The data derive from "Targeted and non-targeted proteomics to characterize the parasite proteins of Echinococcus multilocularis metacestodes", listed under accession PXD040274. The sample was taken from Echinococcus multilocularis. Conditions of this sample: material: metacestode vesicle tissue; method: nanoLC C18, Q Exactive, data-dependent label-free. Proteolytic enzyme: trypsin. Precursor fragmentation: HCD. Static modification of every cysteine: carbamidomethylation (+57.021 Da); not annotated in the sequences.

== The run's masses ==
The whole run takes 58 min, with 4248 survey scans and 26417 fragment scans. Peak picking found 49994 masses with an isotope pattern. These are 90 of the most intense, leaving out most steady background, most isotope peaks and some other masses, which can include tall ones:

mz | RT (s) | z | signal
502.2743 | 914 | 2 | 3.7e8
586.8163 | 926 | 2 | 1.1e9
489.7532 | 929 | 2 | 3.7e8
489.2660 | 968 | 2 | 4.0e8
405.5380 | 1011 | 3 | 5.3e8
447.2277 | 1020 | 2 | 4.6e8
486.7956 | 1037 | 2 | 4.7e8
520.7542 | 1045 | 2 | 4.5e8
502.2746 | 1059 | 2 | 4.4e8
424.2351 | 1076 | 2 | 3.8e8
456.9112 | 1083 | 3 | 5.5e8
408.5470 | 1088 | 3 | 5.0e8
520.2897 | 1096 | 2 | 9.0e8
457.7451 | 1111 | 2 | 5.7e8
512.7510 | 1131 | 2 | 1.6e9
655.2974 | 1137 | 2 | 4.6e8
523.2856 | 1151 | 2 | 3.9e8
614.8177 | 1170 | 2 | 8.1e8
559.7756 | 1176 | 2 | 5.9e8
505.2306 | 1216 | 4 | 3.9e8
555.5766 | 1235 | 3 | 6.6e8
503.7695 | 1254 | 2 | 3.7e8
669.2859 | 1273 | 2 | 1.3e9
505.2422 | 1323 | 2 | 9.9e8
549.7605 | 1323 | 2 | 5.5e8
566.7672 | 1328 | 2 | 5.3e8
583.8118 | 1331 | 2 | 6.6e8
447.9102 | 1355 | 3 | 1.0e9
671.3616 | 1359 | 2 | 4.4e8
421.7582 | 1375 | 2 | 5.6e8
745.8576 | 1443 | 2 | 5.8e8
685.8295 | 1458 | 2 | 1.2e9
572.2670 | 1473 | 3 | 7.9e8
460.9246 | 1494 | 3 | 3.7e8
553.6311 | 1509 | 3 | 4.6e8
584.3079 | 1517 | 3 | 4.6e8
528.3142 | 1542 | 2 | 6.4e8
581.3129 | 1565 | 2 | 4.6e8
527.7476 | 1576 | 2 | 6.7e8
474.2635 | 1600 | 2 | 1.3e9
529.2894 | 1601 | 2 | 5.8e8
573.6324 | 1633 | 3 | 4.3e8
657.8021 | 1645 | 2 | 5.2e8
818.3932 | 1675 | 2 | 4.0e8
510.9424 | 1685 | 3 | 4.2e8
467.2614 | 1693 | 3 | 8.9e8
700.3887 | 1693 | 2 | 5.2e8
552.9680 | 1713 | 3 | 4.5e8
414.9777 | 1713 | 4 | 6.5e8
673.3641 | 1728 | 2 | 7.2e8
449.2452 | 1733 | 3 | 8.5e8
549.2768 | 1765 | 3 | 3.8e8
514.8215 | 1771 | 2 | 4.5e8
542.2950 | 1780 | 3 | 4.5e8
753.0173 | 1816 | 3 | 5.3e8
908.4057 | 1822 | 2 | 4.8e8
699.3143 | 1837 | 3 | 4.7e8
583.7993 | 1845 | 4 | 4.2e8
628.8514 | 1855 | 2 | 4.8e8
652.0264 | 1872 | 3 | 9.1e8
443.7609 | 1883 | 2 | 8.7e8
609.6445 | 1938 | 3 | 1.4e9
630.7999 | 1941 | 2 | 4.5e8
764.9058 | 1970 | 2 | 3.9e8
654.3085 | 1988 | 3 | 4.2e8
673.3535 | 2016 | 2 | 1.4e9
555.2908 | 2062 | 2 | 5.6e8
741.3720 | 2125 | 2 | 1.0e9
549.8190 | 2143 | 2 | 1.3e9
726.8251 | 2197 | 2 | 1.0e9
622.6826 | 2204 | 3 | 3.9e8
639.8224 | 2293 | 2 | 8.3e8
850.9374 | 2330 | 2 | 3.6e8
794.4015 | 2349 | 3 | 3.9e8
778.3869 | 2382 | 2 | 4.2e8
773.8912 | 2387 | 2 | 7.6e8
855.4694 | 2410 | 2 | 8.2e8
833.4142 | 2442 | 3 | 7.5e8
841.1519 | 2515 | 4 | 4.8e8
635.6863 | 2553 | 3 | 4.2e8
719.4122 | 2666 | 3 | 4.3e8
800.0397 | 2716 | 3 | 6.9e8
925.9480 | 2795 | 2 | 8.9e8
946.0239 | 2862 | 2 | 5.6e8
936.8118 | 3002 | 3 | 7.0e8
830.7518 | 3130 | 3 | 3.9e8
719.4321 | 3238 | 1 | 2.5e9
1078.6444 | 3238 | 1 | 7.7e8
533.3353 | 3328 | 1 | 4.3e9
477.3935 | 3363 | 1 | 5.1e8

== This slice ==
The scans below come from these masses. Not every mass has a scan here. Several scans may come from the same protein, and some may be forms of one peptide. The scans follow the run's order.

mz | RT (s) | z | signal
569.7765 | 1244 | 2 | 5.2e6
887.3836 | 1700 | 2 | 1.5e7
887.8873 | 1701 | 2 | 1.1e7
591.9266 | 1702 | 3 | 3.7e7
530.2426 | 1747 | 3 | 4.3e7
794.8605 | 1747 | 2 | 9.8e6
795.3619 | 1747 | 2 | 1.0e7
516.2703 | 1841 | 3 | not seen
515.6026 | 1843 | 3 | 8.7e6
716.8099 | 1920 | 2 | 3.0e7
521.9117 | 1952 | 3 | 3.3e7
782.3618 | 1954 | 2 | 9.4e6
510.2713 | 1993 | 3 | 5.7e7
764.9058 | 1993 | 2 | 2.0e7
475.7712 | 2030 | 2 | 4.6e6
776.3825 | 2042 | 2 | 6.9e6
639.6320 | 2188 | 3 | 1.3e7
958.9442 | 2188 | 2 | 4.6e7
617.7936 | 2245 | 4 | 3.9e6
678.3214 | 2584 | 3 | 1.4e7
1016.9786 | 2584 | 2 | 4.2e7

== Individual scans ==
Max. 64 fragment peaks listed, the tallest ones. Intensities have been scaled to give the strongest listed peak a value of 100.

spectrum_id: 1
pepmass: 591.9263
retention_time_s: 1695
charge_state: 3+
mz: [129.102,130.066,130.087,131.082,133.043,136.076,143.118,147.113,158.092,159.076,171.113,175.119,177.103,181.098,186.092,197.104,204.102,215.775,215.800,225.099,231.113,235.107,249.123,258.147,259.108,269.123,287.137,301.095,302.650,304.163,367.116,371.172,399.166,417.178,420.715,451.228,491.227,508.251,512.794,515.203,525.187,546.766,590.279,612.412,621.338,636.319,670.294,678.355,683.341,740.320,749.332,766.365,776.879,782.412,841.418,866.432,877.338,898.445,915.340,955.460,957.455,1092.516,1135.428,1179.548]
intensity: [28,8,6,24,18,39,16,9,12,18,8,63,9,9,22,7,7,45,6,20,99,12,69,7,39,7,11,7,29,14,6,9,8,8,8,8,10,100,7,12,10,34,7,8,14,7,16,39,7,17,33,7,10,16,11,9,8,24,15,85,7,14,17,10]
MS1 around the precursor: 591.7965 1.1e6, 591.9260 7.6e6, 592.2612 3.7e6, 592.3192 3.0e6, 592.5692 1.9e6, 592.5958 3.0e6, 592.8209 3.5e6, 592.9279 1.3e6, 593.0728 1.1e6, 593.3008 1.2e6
Peak assignments: 175.119 (y1) | 304.163 (y2) | 451.228 (y3) | 508.251 (y4) | 621.338 (y5) | 678.355 (y6) | 841.418 (y7) | 898.445 (y8) | 955.460 (y9) | 1092.516 (y10) | 546.766 (y10(2+)) | 1179.548 (y11) | 590.279 (y11(2+)) | 670.294 (y12(2+)) | 749.332 (y14(2+)) | 158.092 (y1-NH3) | 287.137 (y2-NH3) | 491.227 (y4-NH3) | 740.320 (y14-H2O(2+)) | 259.108 (b2-H2O) | 417.178 (b4-H2O) | 915.340 (b9-H2O) | 1135.428 (b11-H2O) | 249.123 (a2) | 131.082 (internal GT-CO) | 143.118 (internal GL-CO) | 159.076 (internal GT) | 171.113 (internal GL) | 197.104 (internal SH-CO) | 225.099 (internal SH) | 133.043 (Imm-C(cam)) | 136.076 (Imm-Y)
Best hit: EFGTCSHGGYGLGFER
Confidence: 99%
Not ruled out: nothing close
Source protein: Asparagine--tRNA ligase, cytoplasmic (EmuJ_000348300, A0A068Y2U0)

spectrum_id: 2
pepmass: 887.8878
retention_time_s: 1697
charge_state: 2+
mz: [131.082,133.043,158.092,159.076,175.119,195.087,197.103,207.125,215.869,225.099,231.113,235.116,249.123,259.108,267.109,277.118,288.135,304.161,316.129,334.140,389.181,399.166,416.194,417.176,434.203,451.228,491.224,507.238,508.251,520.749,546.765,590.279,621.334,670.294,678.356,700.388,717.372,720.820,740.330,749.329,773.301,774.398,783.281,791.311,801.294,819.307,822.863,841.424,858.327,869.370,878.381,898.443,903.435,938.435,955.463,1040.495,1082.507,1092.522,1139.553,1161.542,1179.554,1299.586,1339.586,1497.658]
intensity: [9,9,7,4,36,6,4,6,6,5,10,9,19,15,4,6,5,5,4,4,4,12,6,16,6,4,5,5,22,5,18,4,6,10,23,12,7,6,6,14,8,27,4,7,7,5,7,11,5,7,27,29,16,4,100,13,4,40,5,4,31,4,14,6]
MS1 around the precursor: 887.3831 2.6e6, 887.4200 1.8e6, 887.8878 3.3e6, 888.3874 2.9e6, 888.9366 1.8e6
Peak assignments: 175.119 (y1) | 304.161 (y2) | 451.228 (y3) | 508.251 (y4) | 621.334 (y5) | 678.356 (y6) | 841.424 (y7) | 898.443 (y8) | 955.463 (y9) | 1092.522 (y10) | 546.765 (y10(2+)) | 1179.554 (y11) | 590.279 (y11(2+)) | 1339.586 (y12) | 670.294 (y12(2+)) | 720.820 (y13(2+)) | 1497.658 (y14) | 749.329 (y14(2+)) | 822.863 (y15(2+)) | 277.118 (b2) | 334.140 (b3) | 819.307 (b7) | 158.092 (y1-NH3) | 434.203 (y3-NH3) | 491.224 (y4-NH3) | 938.435 (y9-NH3) | 1161.542 (y11-H2O) | 740.330 (y14-H2O(2+)) | 259.108 (b2-H2O) | 316.129 (b3-H2O) | 417.176 (b4-H2O) | 801.294 (b7-H2O) | 858.327 (b8-H2O) | 249.123 (a2) | 791.311 (a7) | 878.381 (precursor-H2O(2+)) | 131.082 (internal GT-CO) | 159.076 (internal GT) | 195.087 (internal HG) | 197.103 (internal SH-CO) | 225.099 (internal SH) | 133.043 (Imm-C(cam))
Best hit: EFGTCSHGGYGLGFER picked at isotope +1
Confidence: 99%
Not ruled out: nothing close
Source protein: Asparagine--tRNA ligase, cytoplasmic (EmuJ_000348300, A0A068Y2U0)

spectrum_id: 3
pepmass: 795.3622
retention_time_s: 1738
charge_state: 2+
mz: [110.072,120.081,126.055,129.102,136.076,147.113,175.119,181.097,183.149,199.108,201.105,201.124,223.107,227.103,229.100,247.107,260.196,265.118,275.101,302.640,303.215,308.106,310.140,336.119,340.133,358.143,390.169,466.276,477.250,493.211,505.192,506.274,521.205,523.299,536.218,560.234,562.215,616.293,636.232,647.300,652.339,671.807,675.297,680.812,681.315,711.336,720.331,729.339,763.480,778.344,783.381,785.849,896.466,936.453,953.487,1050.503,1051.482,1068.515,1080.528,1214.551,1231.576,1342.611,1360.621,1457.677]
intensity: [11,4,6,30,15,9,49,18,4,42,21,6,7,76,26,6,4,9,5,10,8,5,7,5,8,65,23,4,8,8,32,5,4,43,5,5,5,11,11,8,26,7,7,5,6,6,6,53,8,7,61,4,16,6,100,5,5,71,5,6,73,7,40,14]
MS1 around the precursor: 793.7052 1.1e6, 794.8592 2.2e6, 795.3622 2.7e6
Peak assignments: 175.119 (y1) | 303.215 (y2) | 466.276 (y3) | 523.299 (y4) | 652.339 (y5) | 783.381 (y6) | 896.466 (y7) | 953.487 (y8) | 477.250 (y8(2+)) | 1068.515 (y9) | 1231.576 (y10) | 616.293 (y10(2+)) | 1360.621 (y11) | 680.812 (y11(2+)) | 1457.677 (y12) | 729.339 (y12(2+)) | 229.100 (b2) | 358.143 (b3) | 521.205 (b4) | 636.232 (b5) | 506.274 (y4-NH3) | 936.453 (y8-NH3) | 1050.503 (y9-H2O) | 1051.482 (y9-NH3) | 1214.551 (y10-NH3) | 1342.611 (y11-H2O) | 671.807 (y11-H2O(2+)) | 720.331 (y12-H2O(2+)) | 340.133 (b3-H2O) | 201.105 (a2) | 493.211 (a4) | 785.849 (precursor-H2O(2+)) | 199.108 (internal PE-CO) | 227.103 (internal PE) | 336.119 (internal YDG) | 505.192 (internal PEYD) | 562.215 (internal PEYDG) | 675.297 (internal PEYDGL) | 136.076 (Imm-Y) | 681.315 (y11(2+)+i)
Best hit: MPEYDGLMEGYKR picked at isotope +1
Confidence: 99%
Not ruled out: nothing close
Source protein: Asparagine--tRNA ligase, cytoplasmic (EmuJ_000348300, A0A068Y2U0)

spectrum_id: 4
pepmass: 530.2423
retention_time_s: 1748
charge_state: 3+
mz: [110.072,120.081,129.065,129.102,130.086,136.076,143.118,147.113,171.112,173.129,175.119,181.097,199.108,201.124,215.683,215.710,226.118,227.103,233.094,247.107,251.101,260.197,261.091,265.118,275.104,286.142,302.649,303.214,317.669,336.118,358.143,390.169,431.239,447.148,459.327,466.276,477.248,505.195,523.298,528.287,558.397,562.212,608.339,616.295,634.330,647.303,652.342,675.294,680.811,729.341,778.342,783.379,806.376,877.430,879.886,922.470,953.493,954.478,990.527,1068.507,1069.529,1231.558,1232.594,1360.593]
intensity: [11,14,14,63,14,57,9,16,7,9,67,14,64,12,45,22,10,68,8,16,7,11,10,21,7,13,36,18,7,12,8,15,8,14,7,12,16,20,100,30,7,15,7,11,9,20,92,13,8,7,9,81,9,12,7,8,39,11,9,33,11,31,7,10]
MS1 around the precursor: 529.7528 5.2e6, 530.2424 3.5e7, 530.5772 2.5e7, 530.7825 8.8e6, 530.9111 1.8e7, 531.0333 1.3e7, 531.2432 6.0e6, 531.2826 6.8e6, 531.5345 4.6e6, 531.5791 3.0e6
Peak assignments: 175.119 (y1) | 303.214 (y2) | 466.276 (y3) | 523.298 (y4) | 652.342 (y5) | 783.379 (y6) | 953.493 (y8) | 477.248 (y8(2+)) | 1068.507 (y9) | 1231.558 (y10) | 616.295 (y10(2+)) | 680.811 (y11(2+)) | 729.341 (y12(2+)) | 358.143 (b3) | 634.330 (y5-H2O) | 317.669 (y5-H2O(2+)) | 143.118 (internal GL-CO) | 171.112 (internal GL) | 199.108 (internal PE-CO) | 227.103 (internal PE) | 233.094 (internal ME-CO) | 261.091 (internal ME) | 286.142 (internal DGL) | 336.118 (internal YDG) | 505.195 (internal PEYD) | 562.212 (internal PEYDG) | 675.294 (internal PEYDGL) | 136.076 (Imm-Y)
Best hit: MPEYDGLMEGYKR
Confidence: 99%
Not ruled out: nothing close
Source protein: Asparagine--tRNA ligase, cytoplasmic (EmuJ_000348300, A0A068Y2U0)

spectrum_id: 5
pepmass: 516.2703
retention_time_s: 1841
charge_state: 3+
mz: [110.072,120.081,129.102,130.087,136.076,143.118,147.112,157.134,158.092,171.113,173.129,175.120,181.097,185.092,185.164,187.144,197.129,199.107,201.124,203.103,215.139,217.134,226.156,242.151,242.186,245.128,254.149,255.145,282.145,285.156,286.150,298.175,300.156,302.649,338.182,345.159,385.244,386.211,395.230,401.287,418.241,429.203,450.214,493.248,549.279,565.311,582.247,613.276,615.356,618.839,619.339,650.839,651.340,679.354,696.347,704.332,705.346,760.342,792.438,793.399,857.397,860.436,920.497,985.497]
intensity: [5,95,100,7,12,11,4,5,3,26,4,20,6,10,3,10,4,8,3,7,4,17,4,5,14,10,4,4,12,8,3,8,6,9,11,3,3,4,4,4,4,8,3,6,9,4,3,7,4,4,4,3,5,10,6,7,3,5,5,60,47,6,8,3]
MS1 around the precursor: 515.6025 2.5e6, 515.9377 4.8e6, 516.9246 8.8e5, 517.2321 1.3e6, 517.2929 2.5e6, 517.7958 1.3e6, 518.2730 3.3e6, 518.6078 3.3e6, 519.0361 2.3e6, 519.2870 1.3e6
Peak assignments: 175.120 (y1) | 450.214 (y3) | 613.276 (y4) | 760.342 (y5) | 857.397 (y6) | 429.203 (y6(2+)) | 985.497 (y7) | 493.248 (y7(2+)) | 650.839 (y10(2+)) | 245.128 (b2) | 158.092 (y1-NH3) | 286.150 (y2-NH3) | 549.279 (y4-CH4SO) | 696.347 (y5-CH4SO) | 793.399 (y6-CH4SO) | 618.839 (y10-CH4SO(2+)) | 217.134 (a2) | 282.145 (internal PTT-H2O) | 300.156 (internal PTT) | 120.081 (Imm-F) | 136.076 (Imm-Y) | 619.339 (y10-CH4SO(2+)+i) | 651.340 (y10(2+)+i)
Best hit: FPTTLKPFYM(ox)QR picked at isotope +2
Confidence: 99%
Not ruled out: nothing close
Source protein: Asparagine--tRNA ligase, cytoplasmic (EmuJ_000348300, A0A068Y2U0)

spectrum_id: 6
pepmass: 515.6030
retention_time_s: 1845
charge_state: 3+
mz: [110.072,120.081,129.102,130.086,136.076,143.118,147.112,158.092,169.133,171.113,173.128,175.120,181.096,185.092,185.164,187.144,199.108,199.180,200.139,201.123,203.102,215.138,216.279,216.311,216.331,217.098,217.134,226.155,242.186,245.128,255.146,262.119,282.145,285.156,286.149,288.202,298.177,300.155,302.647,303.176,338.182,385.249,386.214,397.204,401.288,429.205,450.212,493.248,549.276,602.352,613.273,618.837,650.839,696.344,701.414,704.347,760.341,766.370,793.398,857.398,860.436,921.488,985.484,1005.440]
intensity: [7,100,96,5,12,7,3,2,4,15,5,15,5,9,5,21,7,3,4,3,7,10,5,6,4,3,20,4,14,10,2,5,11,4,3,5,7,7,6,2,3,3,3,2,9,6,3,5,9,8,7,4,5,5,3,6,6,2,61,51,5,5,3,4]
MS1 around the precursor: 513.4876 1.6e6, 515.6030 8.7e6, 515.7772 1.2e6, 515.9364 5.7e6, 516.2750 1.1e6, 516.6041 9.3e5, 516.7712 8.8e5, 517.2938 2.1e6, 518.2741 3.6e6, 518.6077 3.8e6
Peak assignments: 175.120 (y1) | 303.176 (y2) | 450.212 (y3) | 613.273 (y4) | 760.341 (y5) | 857.398 (y6) | 429.205 (y6(2+)) | 985.484 (y7) | 493.248 (y7(2+)) | 650.839 (y10(2+)) | 245.128 (b2) | 158.092 (y1-NH3) | 286.149 (y2-NH3) | 386.214 (y3-CH4SO) | 217.098 (y3-NH3(2+)) | 549.276 (y4-CH4SO) | 696.344 (y5-CH4SO) | 793.398 (y6-CH4SO) | 397.204 (y6-CH4SO(2+)) | 921.488 (y7-CH4SO) | 618.837 (y10-CH4SO(2+)) | 217.134 (a2) | 282.145 (internal PTT-H2O) | 300.155 (internal PTT) | 120.081 (Imm-F) | 136.076 (Imm-Y)
Best hit: FPTTLKPFYM(ox)QR
Confidence: 99%
Not ruled out: nothing close
Source protein: Asparagine--tRNA ligase, cytoplasmic (EmuJ_000348300, A0A068Y2U0)

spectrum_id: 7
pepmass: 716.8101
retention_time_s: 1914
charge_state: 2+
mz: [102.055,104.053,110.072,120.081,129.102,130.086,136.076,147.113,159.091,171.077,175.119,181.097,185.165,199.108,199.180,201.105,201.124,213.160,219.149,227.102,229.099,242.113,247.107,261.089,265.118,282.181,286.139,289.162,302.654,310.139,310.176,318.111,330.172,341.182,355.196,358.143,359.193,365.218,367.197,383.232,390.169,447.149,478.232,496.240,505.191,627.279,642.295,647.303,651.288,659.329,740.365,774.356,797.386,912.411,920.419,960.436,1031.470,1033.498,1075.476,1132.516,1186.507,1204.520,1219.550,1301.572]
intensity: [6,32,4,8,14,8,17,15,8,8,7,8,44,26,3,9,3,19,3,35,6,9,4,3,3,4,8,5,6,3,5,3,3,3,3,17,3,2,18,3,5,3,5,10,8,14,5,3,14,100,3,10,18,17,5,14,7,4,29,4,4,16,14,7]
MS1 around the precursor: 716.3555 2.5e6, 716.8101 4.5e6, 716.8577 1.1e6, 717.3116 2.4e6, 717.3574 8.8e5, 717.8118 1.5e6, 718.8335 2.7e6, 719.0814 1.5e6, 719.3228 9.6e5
Against scan 4, this peptide measures about 156.10 Da lighter. Recurring here: scan 4's b3. Shifted by that mass: scan 4's y2 to 147.113 (y1 here), y3 to 310.176 (y2 here), y4 to 367.197 (y3 here), y5 to 496.240 (y4 here), y6 to 627.279 (y5 here).
Peak assignments: 147.113 (y1) | 310.176 (y2) | 367.197 (y3) | 496.240 (y4) | 627.279 (y5) | 740.365 (y6) | 797.386 (y7) | 912.411 (y8) | 1075.476 (y9) | 1204.520 (y10) | 1301.572 (y11) | 651.288 (y11(2+)) | 229.099 (b2) | 358.143 (b3) | 129.102 (y1-H2O) | 130.086 (y1-NH3) | 478.232 (y4-H2O) | 1186.507 (y10-H2O) | 201.105 (a2) | 286.139 (internal DGL) | 318.111 (internal MEG) | 390.169 (internal PEY) | 505.191 (internal PEYD) | 102.055 (Imm-E) | 104.053 (Imm-M) | 136.076 (Imm-Y)
Best hit: MPEYDGLMEGYK
Confidence: 99%
Not ruled out: nothing close
Source protein: Asparagine--tRNA ligase, cytoplasmic (EmuJ_000348300, A0A068Y2U0)

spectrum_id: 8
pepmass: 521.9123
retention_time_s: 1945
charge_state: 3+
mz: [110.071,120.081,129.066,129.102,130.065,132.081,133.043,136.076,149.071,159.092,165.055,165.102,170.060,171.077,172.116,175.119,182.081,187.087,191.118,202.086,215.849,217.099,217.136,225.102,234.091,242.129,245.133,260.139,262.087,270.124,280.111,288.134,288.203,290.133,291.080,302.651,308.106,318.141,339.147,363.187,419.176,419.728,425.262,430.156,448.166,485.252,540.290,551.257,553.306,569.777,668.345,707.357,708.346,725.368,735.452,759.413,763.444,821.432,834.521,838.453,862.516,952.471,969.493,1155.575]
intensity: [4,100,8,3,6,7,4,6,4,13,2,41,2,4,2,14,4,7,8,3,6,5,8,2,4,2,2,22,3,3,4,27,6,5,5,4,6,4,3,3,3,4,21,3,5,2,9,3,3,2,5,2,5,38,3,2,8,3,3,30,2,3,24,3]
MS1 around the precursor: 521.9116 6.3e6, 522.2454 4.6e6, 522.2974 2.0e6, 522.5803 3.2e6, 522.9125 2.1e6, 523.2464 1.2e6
Peak assignments: 175.119 (y1) | 288.203 (y2) | 425.262 (y3) | 540.290 (y4) | 668.345 (y5) | 725.368 (y6) | 363.187 (y6(2+)) | 838.453 (y7) | 419.728 (y7(2+)) | 969.493 (y8) | 485.252 (y8(2+)) | 1155.575 (y9) | 308.106 (b2) | 707.357 (y6-H2O) | 708.346 (y6-NH3) | 821.432 (y7-NH3) | 952.471 (y8-NH3) | 569.777 (y9-NH3(2+)) | 280.111 (a2) | 217.136 (internal ML-CO) | 234.091 (internal CT-CO) | 245.133 (internal ML) | 260.139 (internal TW-CO) | 262.087 (internal CT) | 270.124 (internal TW-H2O) | 288.134 (internal TW) | 419.176 (internal TWM) | 430.156 (internal CTW-H2O) | 448.166 (internal CTW) | 110.071 (Imm-H) | 120.081 (Imm-F) | 133.043 (Imm-C(cam)) | 159.092 (Imm-W)
Best hit: FCTWMLGQDHIR
Confidence: 99%
Not ruled out: nothing close
Source protein: Asparagine--tRNA ligase, cytoplasmic (EmuJ_000348300, A0A068Y2U0)

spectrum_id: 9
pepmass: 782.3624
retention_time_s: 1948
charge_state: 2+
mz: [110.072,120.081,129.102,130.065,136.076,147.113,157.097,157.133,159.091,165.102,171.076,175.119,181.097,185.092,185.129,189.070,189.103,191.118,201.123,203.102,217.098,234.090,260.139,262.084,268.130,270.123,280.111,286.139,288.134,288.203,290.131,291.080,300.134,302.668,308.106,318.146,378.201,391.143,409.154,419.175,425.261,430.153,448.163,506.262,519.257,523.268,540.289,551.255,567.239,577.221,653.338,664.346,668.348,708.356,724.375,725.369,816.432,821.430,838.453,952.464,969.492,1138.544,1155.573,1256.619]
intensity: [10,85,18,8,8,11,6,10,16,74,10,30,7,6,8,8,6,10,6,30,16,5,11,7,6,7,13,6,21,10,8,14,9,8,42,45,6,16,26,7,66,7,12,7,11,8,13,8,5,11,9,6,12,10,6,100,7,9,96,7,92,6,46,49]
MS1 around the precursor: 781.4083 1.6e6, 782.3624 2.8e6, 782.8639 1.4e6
The same neutral mass as scan 8, in a different charge state and at about the same time. The peaks in common include scan 8's y2, y3, y4, y5, y6, y7, y8 and y9.
Peak assignments: 175.119 (y1) | 288.203 (y2) | 425.261 (y3) | 540.289 (y4) | 668.348 (y5) | 725.369 (y6) | 838.453 (y7) | 969.492 (y8) | 1155.573 (y9) | 1256.619 (y10) | 308.106 (b2) | 409.154 (b3) | 523.268 (y4-NH3) | 821.430 (y7-NH3) | 952.464 (y8-NH3) | 1138.544 (y9-NH3) | 391.143 (b3-H2O) | 577.221 (b4-H2O) | 280.111 (a2) | 234.090 (internal CT-CO) | 260.139 (internal TW-CO) | 262.084 (internal CT) | 270.123 (internal TW-H2O) | 288.134 (internal TW) | 419.175 (internal TWM) | 430.153 (internal CTW-H2O) | 448.163 (internal CTW) | 110.072 (Imm-H) | 120.081 (Imm-F) | 159.091 (Imm-W)
Best hit: FCTWMLGQDHIR
Confidence: 99%
Not ruled out: nothing close
Source protein: Asparagine--tRNA ligase, cytoplasmic (EmuJ_000348300, A0A068Y2U0)

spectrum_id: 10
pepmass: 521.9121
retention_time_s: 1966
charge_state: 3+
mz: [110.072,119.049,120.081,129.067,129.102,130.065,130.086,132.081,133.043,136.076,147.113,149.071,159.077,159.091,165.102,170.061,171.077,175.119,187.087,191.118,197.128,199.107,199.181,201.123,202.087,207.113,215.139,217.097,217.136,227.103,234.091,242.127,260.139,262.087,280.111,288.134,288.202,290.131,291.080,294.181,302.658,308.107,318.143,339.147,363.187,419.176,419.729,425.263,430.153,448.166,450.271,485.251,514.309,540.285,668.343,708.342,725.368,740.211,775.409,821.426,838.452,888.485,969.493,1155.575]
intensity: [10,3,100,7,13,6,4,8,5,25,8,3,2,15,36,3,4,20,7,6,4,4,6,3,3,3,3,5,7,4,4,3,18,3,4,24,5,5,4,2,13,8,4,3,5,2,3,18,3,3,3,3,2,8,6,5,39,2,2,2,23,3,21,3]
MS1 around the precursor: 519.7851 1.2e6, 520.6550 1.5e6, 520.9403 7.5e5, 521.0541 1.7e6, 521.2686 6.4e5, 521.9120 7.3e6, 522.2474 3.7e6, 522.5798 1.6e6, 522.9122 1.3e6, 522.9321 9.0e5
The same precursor as scan 8 and at about the same time. Shared peaks include that scan's y5, y6, y6(2+), y7, y7(2+), y8, y8(2+) and y9.
Peak assignments: 175.119 (y1) | 288.202 (y2) | 425.263 (y3) | 540.285 (y4) | 668.343 (y5) | 725.368 (y6) | 363.187 (y6(2+)) | 838.452 (y7) | 419.729 (y7(2+)) | 969.493 (y8) | 485.251 (y8(2+)) | 1155.575 (y9) | 308.107 (b2) | 708.342 (y6-NH3) | 821.426 (y7-NH3) | 280.111 (a2) | 234.091 (internal CT-CO) | 260.139 (internal TW-CO) | 262.087 (internal CT) | 288.134 (internal TW) | 419.176 (internal TWM) | 430.153 (internal CTW-H2O) | 448.166 (internal CTW) | 110.072 (Imm-H) | 120.081 (Imm-F) | 133.043 (Imm-C(cam)) | 159.091 (Imm-W)
Best hit: FCTWMLGQDHIR
Confidence: 99%
Not ruled out: nothing close
Source protein: Asparagine--tRNA ligase, cytoplasmic (EmuJ_000348300, A0A068Y2U0)

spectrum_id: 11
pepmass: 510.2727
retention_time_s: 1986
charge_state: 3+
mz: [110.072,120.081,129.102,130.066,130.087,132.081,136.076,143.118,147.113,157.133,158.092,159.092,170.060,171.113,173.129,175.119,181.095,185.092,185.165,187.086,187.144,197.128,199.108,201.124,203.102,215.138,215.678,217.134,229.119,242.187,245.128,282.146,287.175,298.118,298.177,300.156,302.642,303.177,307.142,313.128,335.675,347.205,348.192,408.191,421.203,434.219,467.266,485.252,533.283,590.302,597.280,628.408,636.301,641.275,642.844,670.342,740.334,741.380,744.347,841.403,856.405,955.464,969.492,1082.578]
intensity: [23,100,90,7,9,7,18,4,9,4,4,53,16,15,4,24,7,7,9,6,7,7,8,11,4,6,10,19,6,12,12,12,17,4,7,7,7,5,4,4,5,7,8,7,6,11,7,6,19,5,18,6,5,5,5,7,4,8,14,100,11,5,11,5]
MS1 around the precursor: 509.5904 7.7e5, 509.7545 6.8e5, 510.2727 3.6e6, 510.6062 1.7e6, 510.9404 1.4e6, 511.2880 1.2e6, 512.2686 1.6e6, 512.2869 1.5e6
Against scan 6, this peptide measures about 15.99 Da lighter. Recurring here: scan 6's b2, y1 and y2. Shifted by that mass, divided by the ion's charge: that scan's y3 to 434.219, y4 to 597.280, y5 to 744.347, y6 to 841.403, y6(2+) to 421.203.
Peak assignments: 175.119 (y1) | 303.177 (y2) | 434.219 (y3) | 597.280 (y4) | 744.347 (y5) | 841.403 (y6) | 421.203 (y6(2+)) | 969.492 (y7) | 485.252 (y7(2+)) | 1082.578 (y8) | 642.844 (y10(2+)) | 245.128 (b2) | 158.092 (y1-NH3) | 533.283 (y8-NH3(2+)) | 217.134 (a2) | 171.113 (internal PT-CO) | 181.095 (internal PT-H2O) | 185.092 (internal TT-H2O) | 187.144 (internal TL-CO) | 197.128 (internal TL-H2O) | 199.108 (internal PT) | 203.102 (internal TT) | 215.138 (internal TL) | 242.187 (internal LK) | 282.146 (internal PTT-H2O) | 300.156 (internal PTT) | 408.191 (internal PFY) | 120.081 (Imm-F) | 136.076 (Imm-Y)
Best hit: FPTTLKPFYMQR
Confidence: 99%
Not ruled out: nothing close
Source protein: Asparagine--tRNA ligase, cytoplasmic (EmuJ_000348300, A0A068Y2U0)

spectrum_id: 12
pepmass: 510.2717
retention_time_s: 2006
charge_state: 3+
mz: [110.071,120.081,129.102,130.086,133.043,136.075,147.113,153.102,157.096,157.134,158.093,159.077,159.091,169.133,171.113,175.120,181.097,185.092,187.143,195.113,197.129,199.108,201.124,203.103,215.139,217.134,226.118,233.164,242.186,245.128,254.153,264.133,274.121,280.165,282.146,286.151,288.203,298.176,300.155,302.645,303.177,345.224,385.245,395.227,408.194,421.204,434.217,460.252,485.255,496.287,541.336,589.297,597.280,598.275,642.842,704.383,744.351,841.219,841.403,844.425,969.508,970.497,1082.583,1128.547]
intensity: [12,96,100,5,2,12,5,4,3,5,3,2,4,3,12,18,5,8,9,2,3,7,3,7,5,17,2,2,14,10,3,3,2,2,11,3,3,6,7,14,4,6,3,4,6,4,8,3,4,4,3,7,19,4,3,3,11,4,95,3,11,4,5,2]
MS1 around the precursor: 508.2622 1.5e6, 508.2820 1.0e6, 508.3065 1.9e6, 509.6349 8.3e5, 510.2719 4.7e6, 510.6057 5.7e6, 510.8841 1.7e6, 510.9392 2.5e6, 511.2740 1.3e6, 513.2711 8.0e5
The same precursor as scan 11 and at about the same time. The peaks in common include that scan's y4, y5, y6, y6(2+), y7, y7(2+), y8 and y10(2+).
Peak assignments: 175.120 (y1) | 303.177 (y2) | 434.217 (y3) | 597.280 (y4) | 744.351 (y5) | 841.403 (y6) | 421.204 (y6(2+)) | 969.508 (y7) | 485.255 (y7(2+)) | 1082.583 (y8) | 642.842 (y10(2+)) | 245.128 (b2) | 158.093 (y1-NH3) | 286.151 (y2-NH3) | 217.134 (a2) | 171.113 (internal PT-CO) | 181.097 (internal PT-H2O) | 185.092 (internal TT-H2O) | 187.143 (internal TL-CO) | 197.129 (internal TL-H2O) | 199.108 (internal PT) | 203.103 (internal TT) | 215.139 (internal TL) | 242.186 (internal LK) | 282.146 (internal PTT-H2O) | 300.155 (internal PTT) | 408.194 (internal PFY) | 541.336 (internal PTTLK) | 120.081 (Imm-F) | 136.075 (Imm-Y)
Best hit: FPTTLKPFYMQR
Confidence: 99%
Not ruled out: nothing close
Source protein: Asparagine--tRNA ligase, cytoplasmic (EmuJ_000348300, A0A068Y2U0)

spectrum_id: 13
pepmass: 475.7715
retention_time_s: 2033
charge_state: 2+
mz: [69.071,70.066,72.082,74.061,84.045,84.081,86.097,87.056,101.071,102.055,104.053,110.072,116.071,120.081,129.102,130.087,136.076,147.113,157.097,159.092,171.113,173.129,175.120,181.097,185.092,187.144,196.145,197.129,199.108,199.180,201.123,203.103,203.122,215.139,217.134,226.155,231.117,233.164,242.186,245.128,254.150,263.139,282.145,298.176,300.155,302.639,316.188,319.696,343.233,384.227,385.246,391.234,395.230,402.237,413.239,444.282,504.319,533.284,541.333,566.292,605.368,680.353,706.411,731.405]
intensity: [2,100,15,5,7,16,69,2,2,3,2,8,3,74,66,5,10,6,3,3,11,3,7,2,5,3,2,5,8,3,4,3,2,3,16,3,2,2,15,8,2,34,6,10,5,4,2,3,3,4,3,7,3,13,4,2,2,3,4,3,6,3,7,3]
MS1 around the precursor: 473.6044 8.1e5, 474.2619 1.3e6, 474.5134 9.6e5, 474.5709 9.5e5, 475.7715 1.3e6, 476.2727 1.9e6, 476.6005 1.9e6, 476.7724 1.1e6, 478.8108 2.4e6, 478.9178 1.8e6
Relative to scan 12, the neutral mass is about 578.26 Da lighter. The peaks in common include scan 12's b2. Moved by the same mass: that scan's y6 to 263.139 (y2 here), y7 to 391.234 (y3 here), y8 to 504.319 (y4 here).
Peak assignments: 263.139 (y2) | 391.234 (y3) | 504.319 (y4) | 605.368 (y5) | 706.411 (y6) | 402.237 (y7(2+)) | 245.128 (b2) | 384.227 (b7-H2O(2+)) | 217.134 (a2) | 171.113 (internal PT-CO) | 181.097 (internal PT-H2O) | 185.092 (internal TT-H2O) | 187.144 (internal TL-CO) | 197.129 (internal TL-H2O) | 199.108 (internal PT) | 203.103 (internal TT) | 215.139 (internal TL) | 226.155 (internal KP) | 242.186 (internal LK) | 282.145 (internal PTT-H2O) | 298.176 (internal TTL-H2O) | 300.155 (internal PTT) | 316.188 (internal TTL) | 343.233 (internal TLK) | 413.239 (internal PTTL) | 444.282 (internal TTLK) | 541.333 (internal PTTLK) | 70.066 (Imm-P) | 74.061 (Imm-T) | 84.081 (Imm-K-NH3) | 86.097 (Imm-L/I) | 120.081 (Imm-F)
Best hit: FPTTLKPF
Confidence: 99%
Not ruled out: nothing close
Source protein: Asparagine--tRNA ligase, cytoplasmic (EmuJ_000348300, A0A068Y2U0)

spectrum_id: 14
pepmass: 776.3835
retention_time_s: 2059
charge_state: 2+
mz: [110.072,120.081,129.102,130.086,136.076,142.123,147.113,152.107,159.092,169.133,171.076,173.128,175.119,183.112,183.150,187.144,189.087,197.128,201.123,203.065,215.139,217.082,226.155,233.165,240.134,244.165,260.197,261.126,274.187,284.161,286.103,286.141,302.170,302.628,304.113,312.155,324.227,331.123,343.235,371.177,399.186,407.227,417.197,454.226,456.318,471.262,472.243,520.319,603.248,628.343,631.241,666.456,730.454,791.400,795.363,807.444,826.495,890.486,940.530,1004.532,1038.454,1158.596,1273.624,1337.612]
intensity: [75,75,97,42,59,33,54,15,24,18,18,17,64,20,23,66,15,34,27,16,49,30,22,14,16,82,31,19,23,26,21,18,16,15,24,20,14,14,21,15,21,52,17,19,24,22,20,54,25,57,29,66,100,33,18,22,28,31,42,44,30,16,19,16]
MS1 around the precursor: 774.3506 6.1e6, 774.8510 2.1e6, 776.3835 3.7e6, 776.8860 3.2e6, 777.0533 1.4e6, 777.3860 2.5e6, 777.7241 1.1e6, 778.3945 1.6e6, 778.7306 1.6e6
Peak assignments: 147.113 (y1) | 260.197 (y2) | 407.227 (y3) | 520.319 (y4) | 730.454 (y6) | 890.486 (y7) | 1004.532 (y8) | 1337.612 (y11) | 215.139 (b2) | 417.197 (b4) | 129.102 (y1-H2O) | 130.086 (y1-NH3) | 343.235 (y3-CH4SO) | 456.318 (y4-CH4SO) | 666.456 (y6-CH4SO) | 940.530 (y8-CH4SO) | 1158.596 (y10-CH4SO) | 1273.624 (y11-CH4SO) | 197.128 (b2-H2O) | 312.155 (b3-H2O) | 399.186 (b4-H2O) | 187.144 (a2) | 302.170 (a3) | 286.103 (internal TDS-H2O) | 304.113 (internal TDS) | 324.227 (internal PIL) | 371.177 (internal CPI) | 471.262 (internal PILM(ox))
Best hit: LTDSMNCPILM(ox)IK
Confidence: 99%
Not ruled out: nothing close
Source protein: Asparagine--tRNA ligase, cytoplasmic (EmuJ_000348300, A0A068Y2U0)

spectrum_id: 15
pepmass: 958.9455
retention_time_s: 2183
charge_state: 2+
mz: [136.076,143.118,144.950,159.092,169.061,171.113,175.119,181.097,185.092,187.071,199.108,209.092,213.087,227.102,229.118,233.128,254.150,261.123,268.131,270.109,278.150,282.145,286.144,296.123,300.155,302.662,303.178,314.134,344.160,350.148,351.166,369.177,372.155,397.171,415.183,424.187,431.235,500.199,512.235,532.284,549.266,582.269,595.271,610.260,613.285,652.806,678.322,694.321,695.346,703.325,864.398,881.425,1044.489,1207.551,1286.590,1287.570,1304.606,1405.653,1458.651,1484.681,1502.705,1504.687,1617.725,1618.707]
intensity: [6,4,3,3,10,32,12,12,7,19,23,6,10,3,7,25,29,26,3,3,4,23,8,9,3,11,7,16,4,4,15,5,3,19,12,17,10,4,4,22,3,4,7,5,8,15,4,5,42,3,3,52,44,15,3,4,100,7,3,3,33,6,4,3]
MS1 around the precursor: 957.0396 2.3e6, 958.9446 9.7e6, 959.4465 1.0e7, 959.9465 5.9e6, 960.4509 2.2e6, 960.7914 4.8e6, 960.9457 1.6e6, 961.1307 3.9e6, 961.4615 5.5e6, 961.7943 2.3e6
Peak assignments: 175.119 (y1) | 303.178 (y2) | 431.235 (y3) | 532.284 (y4) | 695.346 (y5) | 881.425 (y6) | 1044.489 (y7) | 1207.551 (y8) | 1304.606 (y9) | 652.806 (y9(2+)) | 1405.653 (y10) | 703.325 (y10(2+)) | 1502.705 (y11) | 1617.725 (y12) | 187.071 (b2) | 300.155 (b3) | 415.183 (b4) | 512.235 (b5) | 613.285 (b6) | 678.322 (y5-NH3) | 864.398 (y6-NH3) | 1286.590 (y9-H2O) | 1287.570 (y9-NH3) | 694.321 (y10-H2O(2+)) | 169.061 (b2-H2O) | 282.145 (b3-H2O) | 397.171 (b4-H2O) | 595.271 (b6-H2O) | 143.118 (internal GI-CO) | 171.113 (internal GI) | 181.097 (internal PT-H2O) | 185.092 (internal DP-CO) | 199.108 (internal PT) | 213.087 (internal DP) | 229.118 (internal ID) | 233.128 (internal PY-CO) | 261.123 (internal PY) | 296.123 (internal DPT-H2O) | 314.134 (internal DPT) | 350.148 (internal YW) | 424.187 (internal PYY) | 136.076 (Imm-Y) | 159.092 (Imm-W)
Best hit: EGIDPTPYYWYTQQR
Confidence: 99%
Not ruled out: nothing close
Source protein: Asparagine--tRNA ligase, cytoplasmic (EmuJ_000348300, A0A068Y2U0)

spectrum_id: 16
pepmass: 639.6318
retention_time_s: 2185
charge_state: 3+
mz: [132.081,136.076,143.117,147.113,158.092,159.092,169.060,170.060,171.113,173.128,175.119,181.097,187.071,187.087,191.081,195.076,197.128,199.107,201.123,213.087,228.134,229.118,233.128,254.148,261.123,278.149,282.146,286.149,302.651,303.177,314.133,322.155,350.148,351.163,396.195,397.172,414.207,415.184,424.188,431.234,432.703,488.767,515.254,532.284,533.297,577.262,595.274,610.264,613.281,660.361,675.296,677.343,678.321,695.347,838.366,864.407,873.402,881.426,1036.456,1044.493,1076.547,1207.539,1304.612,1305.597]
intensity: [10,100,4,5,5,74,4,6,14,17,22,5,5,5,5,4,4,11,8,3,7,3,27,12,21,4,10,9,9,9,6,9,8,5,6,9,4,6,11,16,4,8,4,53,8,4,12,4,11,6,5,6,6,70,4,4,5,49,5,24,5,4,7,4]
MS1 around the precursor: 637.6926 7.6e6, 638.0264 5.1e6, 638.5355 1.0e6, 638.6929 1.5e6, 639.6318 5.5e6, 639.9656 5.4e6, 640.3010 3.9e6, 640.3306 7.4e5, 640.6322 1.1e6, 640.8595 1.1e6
Same neutral mass as scan 15, at another charge and at about the same time. Shared peaks include that scan's y2, y3, y4, y5, y6, y7, y8 and y9.
Peak assignments: 175.119 (y1) | 303.177 (y2) | 431.234 (y3) | 532.284 (y4) | 695.347 (y5) | 881.426 (y6) | 1044.493 (y7) | 1207.539 (y8) | 1304.612 (y9) | 187.071 (b2) | 415.184 (b4) | 613.281 (b6) | 873.402 (b8) | 1036.456 (b9) | 158.092 (y1-NH3) | 286.149 (y2-NH3) | 414.207 (y3-NH3) | 515.254 (y4-NH3) | 677.343 (y5-H2O) | 678.321 (y5-NH3) | 864.407 (y6-NH3) | 432.703 (y6-NH3(2+)) | 169.060 (b2-H2O) | 282.146 (b3-H2O) | 397.172 (b4-H2O) | 595.274 (b6-H2O) | 143.117 (internal GI-CO) | 171.113 (internal GI) | 181.097 (internal PT-H2O) | 199.107 (internal PT) | 201.123 (internal ID-CO) | 213.087 (internal DP) | 229.118 (internal ID) | 233.128 (internal PY-CO) | 261.123 (internal PY) | 314.133 (internal DPT) | 322.155 (internal YW-CO) | 350.148 (internal YW) | 424.188 (internal PYY) | 610.264 (internal PYYW) | 136.076 (Imm-Y) | 159.092 (Imm-W)
Best hit: EGIDPTPYYWYTQQR
Confidence: 99%
Not ruled out: nothing close
Source protein: Asparagine--tRNA ligase, cytoplasmic (EmuJ_000348300, A0A068Y2U0)

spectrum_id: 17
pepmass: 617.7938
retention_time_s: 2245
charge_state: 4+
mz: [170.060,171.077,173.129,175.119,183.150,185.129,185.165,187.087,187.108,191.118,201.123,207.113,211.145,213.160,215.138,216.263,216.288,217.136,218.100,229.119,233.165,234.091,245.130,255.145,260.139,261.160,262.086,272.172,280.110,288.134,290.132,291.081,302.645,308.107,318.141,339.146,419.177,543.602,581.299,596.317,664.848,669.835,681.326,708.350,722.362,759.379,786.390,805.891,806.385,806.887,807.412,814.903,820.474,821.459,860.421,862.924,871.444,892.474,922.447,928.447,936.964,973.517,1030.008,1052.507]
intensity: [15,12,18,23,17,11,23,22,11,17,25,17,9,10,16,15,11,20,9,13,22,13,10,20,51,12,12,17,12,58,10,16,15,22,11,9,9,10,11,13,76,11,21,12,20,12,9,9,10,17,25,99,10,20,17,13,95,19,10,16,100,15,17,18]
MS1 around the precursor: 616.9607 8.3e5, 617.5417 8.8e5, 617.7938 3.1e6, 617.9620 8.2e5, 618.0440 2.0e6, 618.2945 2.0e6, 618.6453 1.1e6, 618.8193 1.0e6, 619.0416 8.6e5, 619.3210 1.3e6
Peak assignments: 175.119 (y1) | 272.172 (y2) | 708.350 (y5) | 807.412 (y6) | 922.447 (y7) | 596.317 (y9(2+)) | 664.848 (y10(2+)) | 722.362 (y11(2+)) | 786.390 (y12(2+)) | 814.903 (y13(2+)) | 543.602 (y13(3+)) | 871.444 (y14(2+)) | 581.299 (y14(3+)) | 936.964 (y15(2+)) | 1030.008 (y16(2+)) | 308.107 (b2) | 255.145 (y2-NH3) | 805.891 (y13-H2O(2+)) | 806.385 (y13-NH3(2+)) | 862.924 (y14-NH3(2+)) | 928.447 (y15-NH3(2+)) | 280.110 (a2) | 217.136 (internal ML-CO) | 234.091 (internal CT-CO) | 245.130 (internal ML) | 260.139 (internal TW-CO) | 262.086 (internal CT) | 288.134 (internal TW) | 419.177 (internal TWM) | 806.887 (y13-NH3(2+)+i)
Best hit: FCTWMLGQDHIRDVCLYPR picked at isotope +1
Confidence: 99%
Not ruled out: nothing close
Source protein: Asparagine--tRNA ligase, cytoplasmic (EmuJ_000348300, A0A068Y2U0)

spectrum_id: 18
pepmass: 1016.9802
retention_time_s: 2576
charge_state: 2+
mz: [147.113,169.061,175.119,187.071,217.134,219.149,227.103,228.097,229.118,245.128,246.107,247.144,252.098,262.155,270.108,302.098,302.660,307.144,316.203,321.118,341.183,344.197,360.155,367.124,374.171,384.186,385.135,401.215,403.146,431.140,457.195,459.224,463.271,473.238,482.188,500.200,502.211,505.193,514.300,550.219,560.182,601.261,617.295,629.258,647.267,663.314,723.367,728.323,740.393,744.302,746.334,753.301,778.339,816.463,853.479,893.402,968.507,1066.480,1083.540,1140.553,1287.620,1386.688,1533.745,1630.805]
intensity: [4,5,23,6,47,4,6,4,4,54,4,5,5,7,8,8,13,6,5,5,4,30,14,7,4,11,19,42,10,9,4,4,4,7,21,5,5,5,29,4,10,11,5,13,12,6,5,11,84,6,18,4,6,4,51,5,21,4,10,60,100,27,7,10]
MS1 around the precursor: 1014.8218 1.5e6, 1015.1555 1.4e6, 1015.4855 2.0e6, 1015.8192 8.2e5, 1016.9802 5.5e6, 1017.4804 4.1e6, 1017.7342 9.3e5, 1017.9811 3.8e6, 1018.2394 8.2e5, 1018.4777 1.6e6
Peak assignments: 175.119 (y1) | 401.215 (y3) | 514.300 (y4) | 740.393 (y6) | 853.479 (y7) | 968.507 (y8) | 1083.540 (y9) | 1140.553 (y10) | 1287.620 (y11) | 1386.688 (y12) | 1533.745 (y13) | 1630.805 (y14) | 187.071 (b2) | 403.146 (b4) | 500.200 (b5) | 647.267 (b6) | 746.334 (b7) | 893.402 (b8) | 384.186 (y3-NH3) | 723.367 (y6-NH3) | 169.061 (b2-H2O) | 270.108 (b3-H2O) | 385.135 (b4-H2O) | 482.188 (b5-H2O) | 629.258 (b6-H2O) | 728.323 (b7-H2O) | 217.134 (internal PF-CO) | 219.149 (internal FV-CO) | 227.103 (internal PE) | 229.118 (internal DI) | 245.128 (internal PF) | 247.144 (internal FV) | 344.197 (internal PFV) | 360.155 (internal DPF) | 459.224 (internal DPFV) | 663.314 (internal PFVFGD)
Best hit: EGTDPFVFGDDIPELPER
Confidence: 99%
Not ruled out: nothing close
Source protein: Asparagine--tRNA ligase, cytoplasmic (EmuJ_000348300, A0A068Y2U0)

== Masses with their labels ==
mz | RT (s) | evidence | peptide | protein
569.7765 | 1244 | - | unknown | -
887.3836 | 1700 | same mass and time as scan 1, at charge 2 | EFGTCSHGGYGLGFER | Asparagine--tRNA ligase, cytoplasmic (A0A068Y2U0)
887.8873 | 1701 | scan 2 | EFGTCSHGGYGLGFER picked at isotope +1 | Asparagine--tRNA ligase, cytoplasmic (A0A068Y2U0)
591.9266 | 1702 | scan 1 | EFGTCSHGGYGLGFER | Asparagine--tRNA ligase, cytoplasmic (A0A068Y2U0)
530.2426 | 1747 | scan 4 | MPEYDGLMEGYKR | Asparagine--tRNA ligase, cytoplasmic (A0A068Y2U0)
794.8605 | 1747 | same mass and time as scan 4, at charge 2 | MPEYDGLMEGYKR | Asparagine--tRNA ligase, cytoplasmic (A0A068Y2U0)
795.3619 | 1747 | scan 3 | MPEYDGLMEGYKR picked at isotope +1 | Asparagine--tRNA ligase, cytoplasmic (A0A068Y2U0)
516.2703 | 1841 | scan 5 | FPTTLKPFYM(ox)QR picked at isotope +2 | Asparagine--tRNA ligase, cytoplasmic (A0A068Y2U0)
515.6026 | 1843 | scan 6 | FPTTLKPFYM(ox)QR | Asparagine--tRNA ligase, cytoplasmic (A0A068Y2U0)
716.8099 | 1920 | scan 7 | MPEYDGLMEGYK | Asparagine--tRNA ligase, cytoplasmic (A0A068Y2U0)
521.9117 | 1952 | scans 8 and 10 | FCTWMLGQDHIR | Asparagine--tRNA ligase, cytoplasmic (A0A068Y2U0)
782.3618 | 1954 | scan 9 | FCTWMLGQDHIR | Asparagine--tRNA ligase, cytoplasmic (A0A068Y2U0)
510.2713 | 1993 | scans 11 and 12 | FPTTLKPFYMQR | Asparagine--tRNA ligase, cytoplasmic (A0A068Y2U0)
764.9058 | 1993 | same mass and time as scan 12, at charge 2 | FPTTLKPFYMQR | Asparagine--tRNA ligase, cytoplasmic (A0A068Y2U0)
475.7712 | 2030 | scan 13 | FPTTLKPF | Asparagine--tRNA ligase, cytoplasmic (A0A068Y2U0)
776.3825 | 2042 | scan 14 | LTDSMNCPILM(ox)IK | Asparagine--tRNA ligase, cytoplasmic (A0A068Y2U0)
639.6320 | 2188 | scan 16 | EGIDPTPYYWYTQQR | Asparagine--tRNA ligase, cytoplasmic (A0A068Y2U0)
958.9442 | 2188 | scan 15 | EGIDPTPYYWYTQQR | Asparagine--tRNA ligase, cytoplasmic (A0A068Y2U0)
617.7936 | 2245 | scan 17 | FCTWMLGQDHIRDVCLYPR picked at isotope +1 | Asparagine--tRNA ligase, cytoplasmic (A0A068Y2U0)
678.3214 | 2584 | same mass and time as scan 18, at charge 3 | EGTDPFVFGDDIPELPER | Asparagine--tRNA ligase, cytoplasmic (A0A068Y2U0)
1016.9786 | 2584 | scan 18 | EGTDPFVFGDDIPELPER | Asparagine--tRNA ligase, cytoplasmic (A0A068Y2U0)

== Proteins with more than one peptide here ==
- Scans 1, 2, 3, 4, 5, 6, 7, 8, 9, 10, 11, 12, 13, 14, 15, 16, 17 and 18: 10 peptides of Asparagine--tRNA ligase, cytoplasmic (EmuJ_000348300, A0A068Y2U0). These scans cover residues 419-436, 438-462 and 490-552 of its 559 residues.